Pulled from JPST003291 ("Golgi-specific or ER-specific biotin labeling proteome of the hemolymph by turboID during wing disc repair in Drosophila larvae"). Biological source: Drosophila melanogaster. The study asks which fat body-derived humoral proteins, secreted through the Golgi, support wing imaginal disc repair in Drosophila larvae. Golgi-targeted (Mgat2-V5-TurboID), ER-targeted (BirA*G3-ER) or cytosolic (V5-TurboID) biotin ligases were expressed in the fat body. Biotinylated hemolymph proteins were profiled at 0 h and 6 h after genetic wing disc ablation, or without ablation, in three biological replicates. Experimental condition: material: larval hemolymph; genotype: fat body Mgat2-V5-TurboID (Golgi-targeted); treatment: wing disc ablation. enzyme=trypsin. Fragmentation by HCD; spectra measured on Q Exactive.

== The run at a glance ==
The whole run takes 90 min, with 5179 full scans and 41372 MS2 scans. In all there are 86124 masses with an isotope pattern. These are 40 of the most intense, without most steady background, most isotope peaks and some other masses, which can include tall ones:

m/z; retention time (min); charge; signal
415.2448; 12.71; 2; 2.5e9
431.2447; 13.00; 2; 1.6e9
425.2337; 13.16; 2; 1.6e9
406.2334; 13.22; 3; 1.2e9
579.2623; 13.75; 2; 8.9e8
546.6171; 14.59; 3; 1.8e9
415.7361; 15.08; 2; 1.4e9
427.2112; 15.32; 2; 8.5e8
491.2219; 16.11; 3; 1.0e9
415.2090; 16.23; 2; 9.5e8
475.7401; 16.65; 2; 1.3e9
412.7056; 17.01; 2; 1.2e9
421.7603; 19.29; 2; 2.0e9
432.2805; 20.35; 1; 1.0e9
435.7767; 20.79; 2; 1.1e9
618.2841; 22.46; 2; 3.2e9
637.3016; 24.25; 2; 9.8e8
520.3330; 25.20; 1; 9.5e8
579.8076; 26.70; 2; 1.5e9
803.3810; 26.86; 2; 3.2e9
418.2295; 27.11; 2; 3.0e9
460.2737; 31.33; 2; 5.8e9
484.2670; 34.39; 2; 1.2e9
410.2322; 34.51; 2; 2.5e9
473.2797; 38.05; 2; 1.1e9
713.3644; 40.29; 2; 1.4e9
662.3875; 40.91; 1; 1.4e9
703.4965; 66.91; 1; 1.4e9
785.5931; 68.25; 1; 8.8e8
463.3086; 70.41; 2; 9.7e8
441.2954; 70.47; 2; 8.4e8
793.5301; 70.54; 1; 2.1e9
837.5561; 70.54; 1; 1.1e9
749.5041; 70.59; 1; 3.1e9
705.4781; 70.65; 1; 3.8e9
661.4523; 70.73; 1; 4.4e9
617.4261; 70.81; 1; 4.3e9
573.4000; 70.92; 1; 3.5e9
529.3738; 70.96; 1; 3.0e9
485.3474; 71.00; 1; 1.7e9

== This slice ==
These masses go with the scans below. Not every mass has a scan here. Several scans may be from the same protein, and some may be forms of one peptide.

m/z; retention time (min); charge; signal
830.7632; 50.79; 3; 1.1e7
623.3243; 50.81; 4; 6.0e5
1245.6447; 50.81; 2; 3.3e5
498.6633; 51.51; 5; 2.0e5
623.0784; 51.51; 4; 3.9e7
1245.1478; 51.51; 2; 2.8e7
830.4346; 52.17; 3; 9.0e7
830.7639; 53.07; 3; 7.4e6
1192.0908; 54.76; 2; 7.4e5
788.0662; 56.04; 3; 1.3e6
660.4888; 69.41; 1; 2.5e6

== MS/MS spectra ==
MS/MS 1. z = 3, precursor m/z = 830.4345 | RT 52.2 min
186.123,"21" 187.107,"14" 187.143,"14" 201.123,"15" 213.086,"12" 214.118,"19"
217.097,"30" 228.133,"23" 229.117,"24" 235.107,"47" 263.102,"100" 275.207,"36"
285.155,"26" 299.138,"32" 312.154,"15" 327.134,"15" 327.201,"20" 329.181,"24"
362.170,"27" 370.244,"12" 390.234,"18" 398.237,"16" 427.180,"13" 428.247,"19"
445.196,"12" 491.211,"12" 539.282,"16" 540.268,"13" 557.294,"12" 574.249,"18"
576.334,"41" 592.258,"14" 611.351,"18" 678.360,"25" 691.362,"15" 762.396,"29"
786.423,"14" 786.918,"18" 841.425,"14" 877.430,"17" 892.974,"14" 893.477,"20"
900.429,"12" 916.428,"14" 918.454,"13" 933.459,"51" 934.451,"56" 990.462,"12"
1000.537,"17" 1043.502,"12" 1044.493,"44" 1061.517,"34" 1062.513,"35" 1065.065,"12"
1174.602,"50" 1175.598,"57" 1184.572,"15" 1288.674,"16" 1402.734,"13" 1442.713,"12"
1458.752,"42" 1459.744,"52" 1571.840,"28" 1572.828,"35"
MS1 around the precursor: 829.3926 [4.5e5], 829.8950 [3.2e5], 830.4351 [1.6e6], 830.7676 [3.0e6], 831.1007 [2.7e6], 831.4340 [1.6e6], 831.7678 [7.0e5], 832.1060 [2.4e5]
Peak identities: 275.207: y2; 390.234: y3; 576.334: y5; 691.362: y6; 762.396: y7; 933.459: y9; 1061.517: y10; 1174.602: y11; 1458.752: y14; 1571.840: y15; 786.423: y15++; 892.974: y17++; 263.102: b2; 362.170: b3; 491.211: b4; 592.258: b5; 918.454: b8; 187.107: y3-NH3++; 916.428: y9-NH3; 1043.502: y10-H2O; 1044.493: y10-NH3; 574.249: b5-H2O; 235.107: a2; 186.123: int NV-CO; 201.123: int VE-CO; 214.118: int NV; 228.133: int IN; 229.117: int VE; 285.155: int LGN; 327.201: int INV; 329.181: int TIN; 398.237: int LGNI; 428.247: int TINV; 786.918: y15++ M+1; 893.477: y17++ M+1; 1062.513: y10 M+1; 1175.598: y11 M+1; 1459.744: y14 M+1
Putative peptide: FDVETINVLGNIIQGNADSVDKK (prob. 99%)
Protein: Larval serum protein 2 (Lsp2, Q24388)

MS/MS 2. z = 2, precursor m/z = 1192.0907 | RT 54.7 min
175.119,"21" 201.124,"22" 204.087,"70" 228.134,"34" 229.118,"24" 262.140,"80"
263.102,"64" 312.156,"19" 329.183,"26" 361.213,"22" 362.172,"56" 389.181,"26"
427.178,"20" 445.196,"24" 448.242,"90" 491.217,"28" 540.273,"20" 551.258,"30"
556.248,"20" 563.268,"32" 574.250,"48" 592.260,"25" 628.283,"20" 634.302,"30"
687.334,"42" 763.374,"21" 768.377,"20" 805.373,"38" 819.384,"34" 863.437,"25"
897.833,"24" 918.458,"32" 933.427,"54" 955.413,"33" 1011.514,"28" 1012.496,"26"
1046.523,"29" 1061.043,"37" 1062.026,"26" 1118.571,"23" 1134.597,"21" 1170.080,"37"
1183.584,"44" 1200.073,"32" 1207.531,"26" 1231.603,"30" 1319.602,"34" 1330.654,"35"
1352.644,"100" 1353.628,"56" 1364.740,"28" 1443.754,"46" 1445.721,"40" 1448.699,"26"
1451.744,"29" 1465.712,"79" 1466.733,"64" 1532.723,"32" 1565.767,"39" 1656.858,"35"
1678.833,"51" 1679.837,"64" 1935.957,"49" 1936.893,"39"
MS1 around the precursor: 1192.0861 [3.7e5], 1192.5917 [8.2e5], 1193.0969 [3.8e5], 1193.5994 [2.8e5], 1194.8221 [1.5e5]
Peak identities: no assignments
Putative peptide: none found

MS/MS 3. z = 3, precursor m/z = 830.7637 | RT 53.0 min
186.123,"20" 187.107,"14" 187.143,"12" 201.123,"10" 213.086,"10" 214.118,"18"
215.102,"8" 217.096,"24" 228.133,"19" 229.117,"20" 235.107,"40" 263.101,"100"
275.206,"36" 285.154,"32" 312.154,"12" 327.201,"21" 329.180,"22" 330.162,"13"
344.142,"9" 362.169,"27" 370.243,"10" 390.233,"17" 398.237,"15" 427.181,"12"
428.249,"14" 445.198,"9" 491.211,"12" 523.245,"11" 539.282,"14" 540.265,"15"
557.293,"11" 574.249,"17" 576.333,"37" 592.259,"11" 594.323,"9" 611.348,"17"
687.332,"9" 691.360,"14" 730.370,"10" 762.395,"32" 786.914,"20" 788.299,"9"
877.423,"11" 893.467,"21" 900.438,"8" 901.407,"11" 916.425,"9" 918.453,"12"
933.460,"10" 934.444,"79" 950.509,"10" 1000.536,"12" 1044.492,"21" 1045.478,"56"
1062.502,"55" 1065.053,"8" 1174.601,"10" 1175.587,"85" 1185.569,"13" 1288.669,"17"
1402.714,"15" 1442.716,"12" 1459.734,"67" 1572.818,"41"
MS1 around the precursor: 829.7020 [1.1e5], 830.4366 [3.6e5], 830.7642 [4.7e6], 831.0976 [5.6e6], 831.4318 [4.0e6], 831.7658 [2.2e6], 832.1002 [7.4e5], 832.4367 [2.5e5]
Against scan 1, this peptide measures about 0.99 Da heavier. Recurring here: that scan's b4, b5, b8, y2, y3, y5, y6 and y7. Moved by the same mass: that scan's y9 to 934.444, y10 to 1062.502, y11 to 1175.587, y14 to 1459.734, y15 to 1572.818.
Peak identities: 275.206: y2; 390.233: y3; 576.333: y5; 691.360: y6; 762.395: y7; 877.423: y8; 934.444: y9; 1062.502: y10; 1175.587: y11; 1288.669: y12; 1402.714: y13; 1459.734: y14; 730.370: y14++; 1572.818: y15; 786.914: y15++; 893.467: y17++; 1000.536: y19++; 1065.053: y20++; 263.101: b2; 362.169: b3; 491.211: b4; 592.259: b5; 918.453: b8; 187.107: y3-NH3++; 916.425: y9-H2O; 1044.492: y10-H2O; 1045.478: y10-NH3; 523.245: y10-NH3++; 1442.716: y14-NH3; 574.249: b5-H2O; 687.332: b6-H2O; 900.438: b8-H2O; 1185.569: b11-NH3; 235.107: a2; 186.123: int NV-CO; 201.123: int VE-CO; 214.118: int NV; 215.102: int DV; 228.133: int IN; 229.117: int VE; 285.154: int LGN; 312.154: int VET-H2O; 327.201: int INV; 329.180: int TIN; 330.162: int VET; 344.142: int DVE; 398.237: int LGNI; 428.249: int TINV
Putative peptide: FDVETINVLGNIIQGN(deam)ADSVDKK (prob. 99%)
Protein: Larval serum protein 2 (Lsp2, Q24388)

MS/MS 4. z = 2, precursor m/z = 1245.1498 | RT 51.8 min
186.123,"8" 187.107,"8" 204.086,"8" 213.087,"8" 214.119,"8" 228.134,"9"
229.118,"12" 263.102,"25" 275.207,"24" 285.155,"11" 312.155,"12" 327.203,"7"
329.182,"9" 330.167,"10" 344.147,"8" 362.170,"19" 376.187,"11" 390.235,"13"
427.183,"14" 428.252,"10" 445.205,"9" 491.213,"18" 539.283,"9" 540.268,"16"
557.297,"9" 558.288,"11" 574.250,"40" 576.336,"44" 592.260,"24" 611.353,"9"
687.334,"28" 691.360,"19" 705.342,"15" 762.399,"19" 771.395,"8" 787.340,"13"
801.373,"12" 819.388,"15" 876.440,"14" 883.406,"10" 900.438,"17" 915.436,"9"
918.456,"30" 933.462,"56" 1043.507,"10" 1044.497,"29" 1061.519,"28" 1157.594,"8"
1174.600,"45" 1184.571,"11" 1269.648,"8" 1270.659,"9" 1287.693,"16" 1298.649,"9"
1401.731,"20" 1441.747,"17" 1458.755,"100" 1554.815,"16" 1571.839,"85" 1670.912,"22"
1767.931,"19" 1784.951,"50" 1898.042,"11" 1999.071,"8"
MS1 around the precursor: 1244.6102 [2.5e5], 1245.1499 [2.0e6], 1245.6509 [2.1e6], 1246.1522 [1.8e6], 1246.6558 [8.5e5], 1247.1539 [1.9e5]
The same neutral mass as scan 1, in a different charge state and at about the same time. The peaks in common include scan 1's y5, y6, y7, y9, y10, y11, y14 and y15.
Peak identities: 275.207: y2; 390.235: y3; 576.336: y5; 691.360: y6; 762.399: y7; 876.440: y8; 933.462: y9; 1061.519: y10; 1174.600: y11; 1287.693: y12; 1401.731: y13; 1458.755: y14; 1571.839: y15; 1670.912: y16; 1784.951: y17; 1898.042: y18; 1999.071: y19; 263.102: b2; 362.170: b3; 491.213: b4; 592.260: b5; 705.342: b6; 819.388: b7; 918.456: b8; 1043.507: y10-H2O; 1044.497: y10-NH3; 1270.659: y12-NH3; 1554.815: y15-NH3; 1767.931: y17-NH3; 574.250: b5-H2O; 687.334: b6-H2O; 801.373: b7-H2O; 900.438: b8-H2O; 186.123: int NV-CO; 187.107: int SV; 214.119: int NV; 228.134: int IN; 229.118: int VE; 285.155: int LGN; 312.155: int VET-H2O; 327.203: int INV; 329.182: int TIN; 330.167: int VET; 344.147: int DVE; 428.252: int TINV
Putative peptide: FDVETINVLGNIIQGNADSVDKK (prob. 99%)
Protein: Larval serum protein 2 (Lsp2, Q24388)

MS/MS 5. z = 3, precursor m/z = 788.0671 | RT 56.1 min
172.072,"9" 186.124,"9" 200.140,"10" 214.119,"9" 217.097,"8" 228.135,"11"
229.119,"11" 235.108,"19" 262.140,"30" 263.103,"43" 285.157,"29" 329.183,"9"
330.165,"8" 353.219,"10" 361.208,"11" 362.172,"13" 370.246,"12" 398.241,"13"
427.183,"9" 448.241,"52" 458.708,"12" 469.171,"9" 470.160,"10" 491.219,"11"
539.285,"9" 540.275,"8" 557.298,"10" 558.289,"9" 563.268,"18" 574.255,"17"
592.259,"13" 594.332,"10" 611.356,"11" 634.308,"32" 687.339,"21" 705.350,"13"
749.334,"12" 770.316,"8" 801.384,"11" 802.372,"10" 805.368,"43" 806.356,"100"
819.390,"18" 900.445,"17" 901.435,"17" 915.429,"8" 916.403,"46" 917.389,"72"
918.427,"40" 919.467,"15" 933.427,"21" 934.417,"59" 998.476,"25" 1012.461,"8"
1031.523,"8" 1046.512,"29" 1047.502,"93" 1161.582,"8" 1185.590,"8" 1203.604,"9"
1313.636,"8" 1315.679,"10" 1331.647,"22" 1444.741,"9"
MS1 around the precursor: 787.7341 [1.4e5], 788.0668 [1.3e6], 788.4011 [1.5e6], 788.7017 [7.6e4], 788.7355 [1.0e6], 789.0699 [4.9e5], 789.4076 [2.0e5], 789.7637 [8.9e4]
Against scan 3, this peptide measures about 128.09 Da lighter. Recurring here: that scan's b2, b3, b4 and b5. Shifted by that mass: that scan's y3 to 262.140 (y2 here), y5 to 448.241 (y4 here), y6 to 563.268 (y5 here), y7 to 634.308 (y6 here), y8 to 749.334 (y7 here).
Peak identities: 262.140: y2; 361.208: y3; 448.241: y4; 563.268: y5; 634.308: y6; 749.334: y7; 806.356: y8; 934.417: y9; 1047.502: y10; 1331.647: y13; 1444.741: y14; 263.103: b2; 362.172: b3; 491.219: b4; 592.259: b5; 705.350: b6; 819.390: b7; 1315.679: b12; 916.403: y9-H2O; 917.389: y9-NH3; 458.708: y9-H2O++; 1313.636: y13-H2O; 574.255: b5-H2O; 687.339: b6-H2O; 801.384: b7-H2O; 802.372: b7-NH3; 900.445: b8-H2O; 901.435: b8-NH3; 1185.590: b11-NH3; 235.108: a2; 172.072: int GN; 186.124: int NV-CO; 200.140: int IN-CO; 214.119: int NV; 228.135: int IN; 229.119: int VE; 285.157: int LGN; 329.183: int TIN; 330.165: int VET; 398.241: int LGNI
Putative peptide: FDVETINVLGNIIQGN(deam)ADSVDK (prob. 95%)
Protein: Larval serum protein 2 (Lsp2, Q24388)

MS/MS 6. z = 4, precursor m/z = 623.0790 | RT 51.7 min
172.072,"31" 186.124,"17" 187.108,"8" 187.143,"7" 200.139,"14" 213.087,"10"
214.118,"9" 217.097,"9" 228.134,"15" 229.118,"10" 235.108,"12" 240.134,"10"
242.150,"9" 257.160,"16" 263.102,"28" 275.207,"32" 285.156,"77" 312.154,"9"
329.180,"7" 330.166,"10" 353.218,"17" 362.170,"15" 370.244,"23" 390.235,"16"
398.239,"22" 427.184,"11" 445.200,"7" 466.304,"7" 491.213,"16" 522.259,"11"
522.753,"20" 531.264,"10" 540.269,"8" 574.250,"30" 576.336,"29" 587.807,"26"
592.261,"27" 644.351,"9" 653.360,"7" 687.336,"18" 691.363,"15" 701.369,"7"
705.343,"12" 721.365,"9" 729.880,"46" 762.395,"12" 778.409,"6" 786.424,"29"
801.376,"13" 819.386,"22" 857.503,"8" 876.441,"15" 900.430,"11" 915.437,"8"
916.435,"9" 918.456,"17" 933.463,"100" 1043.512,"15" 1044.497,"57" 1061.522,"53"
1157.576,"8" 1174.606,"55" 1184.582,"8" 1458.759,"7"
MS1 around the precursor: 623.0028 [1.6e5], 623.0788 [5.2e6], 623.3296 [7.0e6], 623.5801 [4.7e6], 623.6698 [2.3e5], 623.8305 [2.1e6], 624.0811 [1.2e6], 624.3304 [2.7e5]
Same neutral mass as scan 4, at another charge and at about the same time. Recurring here: that scan's y5, y6, y7, y8, y9, y10, y11 and y14.
Peak identities: 275.207: y2; 390.235: y3; 576.336: y5; 691.363: y6; 762.395: y7; 876.441: y8; 933.463: y9; 1061.522: y10; 531.264: y10++; 1174.606: y11; 587.807: y11++; 644.351: y12++; 701.369: y13++; 1458.759: y14; 729.880: y14++; 786.424: y15++; 263.102: b2; 362.170: b3; 491.213: b4; 592.261: b5; 705.343: b6; 819.386: b7; 918.456: b8; 187.108: y3-NH3++; 916.435: y9-NH3; 1043.512: y10-H2O; 1044.497: y10-NH3; 522.259: y10-H2O++; 522.753: y10-NH3++; 1157.576: y11-NH3; 721.365: y14-NH3++; 574.250: b5-H2O; 687.336: b6-H2O; 801.376: b7-H2O; 235.108: a2; 172.072: int GN; 186.124: int NV-CO; 200.139: int IN-CO; 214.118: int NV; 228.134: int IN; 229.118: int VE; 242.150: int IQ; 285.156: int LGN; 312.154: int VET-H2O; 329.180: int TIN; 330.166: int VET; 398.239: int LGNI
Putative peptide: FDVETINVLGNIIQGNADSVDKK (prob. 99%)
Protein: Larval serum protein 2 (Lsp2, Q24388)

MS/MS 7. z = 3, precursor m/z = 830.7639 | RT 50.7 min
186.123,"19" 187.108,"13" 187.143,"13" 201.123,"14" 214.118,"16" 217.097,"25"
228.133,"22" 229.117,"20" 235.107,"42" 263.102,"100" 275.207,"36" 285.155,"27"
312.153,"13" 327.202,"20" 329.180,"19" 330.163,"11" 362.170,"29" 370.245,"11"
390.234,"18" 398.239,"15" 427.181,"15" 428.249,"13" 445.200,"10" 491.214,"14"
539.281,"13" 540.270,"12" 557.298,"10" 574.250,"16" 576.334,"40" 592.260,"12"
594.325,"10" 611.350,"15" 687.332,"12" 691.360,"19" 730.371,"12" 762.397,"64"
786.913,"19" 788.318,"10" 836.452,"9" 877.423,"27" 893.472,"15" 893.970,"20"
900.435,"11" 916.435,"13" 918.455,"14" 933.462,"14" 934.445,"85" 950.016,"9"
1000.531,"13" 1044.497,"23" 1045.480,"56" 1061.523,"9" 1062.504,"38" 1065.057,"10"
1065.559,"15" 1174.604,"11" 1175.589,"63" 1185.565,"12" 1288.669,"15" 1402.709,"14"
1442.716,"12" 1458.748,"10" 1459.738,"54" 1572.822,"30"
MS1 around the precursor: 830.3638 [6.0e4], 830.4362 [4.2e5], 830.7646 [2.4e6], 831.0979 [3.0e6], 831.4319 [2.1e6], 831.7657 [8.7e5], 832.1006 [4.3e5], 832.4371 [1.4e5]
Same precursor as scan 3, but 2 min earlier. The peaks in common include that scan's y13, y14, y14++, y15, y15++, y17++, y19++ and y20++.
Peak identities: 275.207: y2; 390.234: y3; 576.334: y5; 691.360: y6; 762.397: y7; 877.423: y8; 934.445: y9; 1062.504: y10; 1175.589: y11; 1288.669: y12; 1402.709: y13; 1459.738: y14; 730.371: y14++; 1572.822: y15; 786.913: y15++; 836.452: y16++; 893.472: y17++; 950.016: y18++; 1000.531: y19++; 1065.057: y20++; 263.102: b2; 362.170: b3; 491.214: b4; 592.260: b5; 918.455: b8; 187.108: y3-NH3++; 916.435: y9-H2O; 1044.497: y10-H2O; 1045.480: y10-NH3; 1442.716: y14-NH3; 574.250: b5-H2O; 687.332: b6-H2O; 900.435: b8-H2O; 1185.565: b11-NH3; 235.107: a2; 186.123: int NV-CO; 201.123: int VE-CO; 214.118: int NV; 228.133: int IN; 229.117: int VE; 285.155: int LGN; 312.153: int VET-H2O; 327.202: int INV; 329.180: int TIN; 330.163: int VET; 398.239: int LGNI; 428.249: int TINV; 893.970: y17++ M+1; 1065.559: y20++ M+1
Putative peptide: FDVETINVLGNIIQGN(deam)ADSVDKK (prob. 99%)
Protein: Larval serum protein 2 (Lsp2, Q24388)

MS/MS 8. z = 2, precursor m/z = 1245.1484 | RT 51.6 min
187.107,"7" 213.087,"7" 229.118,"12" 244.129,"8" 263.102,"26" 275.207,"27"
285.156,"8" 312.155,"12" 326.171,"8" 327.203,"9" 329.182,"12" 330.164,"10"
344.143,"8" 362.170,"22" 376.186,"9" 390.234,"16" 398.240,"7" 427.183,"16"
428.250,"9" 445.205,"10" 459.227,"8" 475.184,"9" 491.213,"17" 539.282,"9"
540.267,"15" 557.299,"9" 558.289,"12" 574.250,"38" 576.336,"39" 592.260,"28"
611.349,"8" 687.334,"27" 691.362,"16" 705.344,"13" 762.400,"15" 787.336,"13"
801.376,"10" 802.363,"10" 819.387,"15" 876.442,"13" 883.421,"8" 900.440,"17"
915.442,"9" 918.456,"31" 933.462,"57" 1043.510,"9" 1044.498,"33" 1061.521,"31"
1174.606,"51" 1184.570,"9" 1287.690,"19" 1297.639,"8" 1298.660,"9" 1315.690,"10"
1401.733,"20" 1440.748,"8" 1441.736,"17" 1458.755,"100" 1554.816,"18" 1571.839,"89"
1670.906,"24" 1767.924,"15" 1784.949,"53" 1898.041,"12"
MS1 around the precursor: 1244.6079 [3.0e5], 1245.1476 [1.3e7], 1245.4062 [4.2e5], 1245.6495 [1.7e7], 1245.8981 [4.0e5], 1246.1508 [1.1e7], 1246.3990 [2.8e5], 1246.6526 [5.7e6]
The same neutral mass as scan 1, in a different charge state. Recurring here: scan 1's y5, y6, y7, y9, y10, y11, y14 and y15.
Peak identities: 275.207: y2; 390.234: y3; 576.336: y5; 691.362: y6; 762.400: y7; 876.442: y8; 933.462: y9; 1061.521: y10; 1174.606: y11; 1287.690: y12; 1401.733: y13; 1458.755: y14; 1571.839: y15; 1670.906: y16; 1784.949: y17; 1898.041: y18; 263.102: b2; 362.170: b3; 491.213: b4; 592.260: b5; 705.344: b6; 819.387: b7; 918.456: b8; 1315.690: b12; 1043.510: y10-H2O; 1044.498: y10-NH3; 1440.748: y14-H2O; 1441.736: y14-NH3; 1554.816: y15-NH3; 1767.924: y17-NH3; 574.250: b5-H2O; 687.334: b6-H2O; 801.376: b7-H2O; 802.363: b7-NH3; 900.440: b8-H2O; 1298.660: b12-NH3; 187.107: int SV; 229.118: int VE; 244.129: int DK; 285.156: int LGN; 312.155: int VET-H2O; 327.203: int INV; 329.182: int TIN; 330.164: int VET; 344.143: int DVE; 398.240: int LGNI; 428.250: int TINV
Putative peptide: FDVETINVLGNIIQGNADSVDKK (prob. 99%)
Protein: Larval serum protein 2 (Lsp2, Q24388)

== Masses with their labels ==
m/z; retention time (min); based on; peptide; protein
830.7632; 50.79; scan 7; FDVETINVLGNIIQGN(deam)ADSVDKK; Lsp2
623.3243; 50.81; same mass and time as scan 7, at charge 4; FDVETINVLGNIIQGN(deam)ADSVDKK; Lsp2
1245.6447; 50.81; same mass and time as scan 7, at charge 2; FDVETINVLGNIIQGN(deam)ADSVDKK; Lsp2
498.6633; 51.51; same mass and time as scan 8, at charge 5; FDVETINVLGNIIQGNADSVDKK; Lsp2
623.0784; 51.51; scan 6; FDVETINVLGNIIQGNADSVDKK; Lsp2
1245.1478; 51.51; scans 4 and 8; FDVETINVLGNIIQGNADSVDKK; Lsp2
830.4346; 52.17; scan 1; FDVETINVLGNIIQGNADSVDKK; Lsp2
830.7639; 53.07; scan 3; FDVETINVLGNIIQGN(deam)ADSVDKK; Lsp2
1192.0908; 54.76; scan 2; not assigned; -
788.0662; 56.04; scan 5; FDVETINVLGNIIQGN(deam)ADSVDK; Lsp2
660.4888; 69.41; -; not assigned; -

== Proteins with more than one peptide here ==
- Scans 1, 3, 4, 5, 6, 7 and 8: 2 peptides of Larval serum protein 2 (Lsp2, Q24388). These scans cover residues 345-367 of its 701 residues.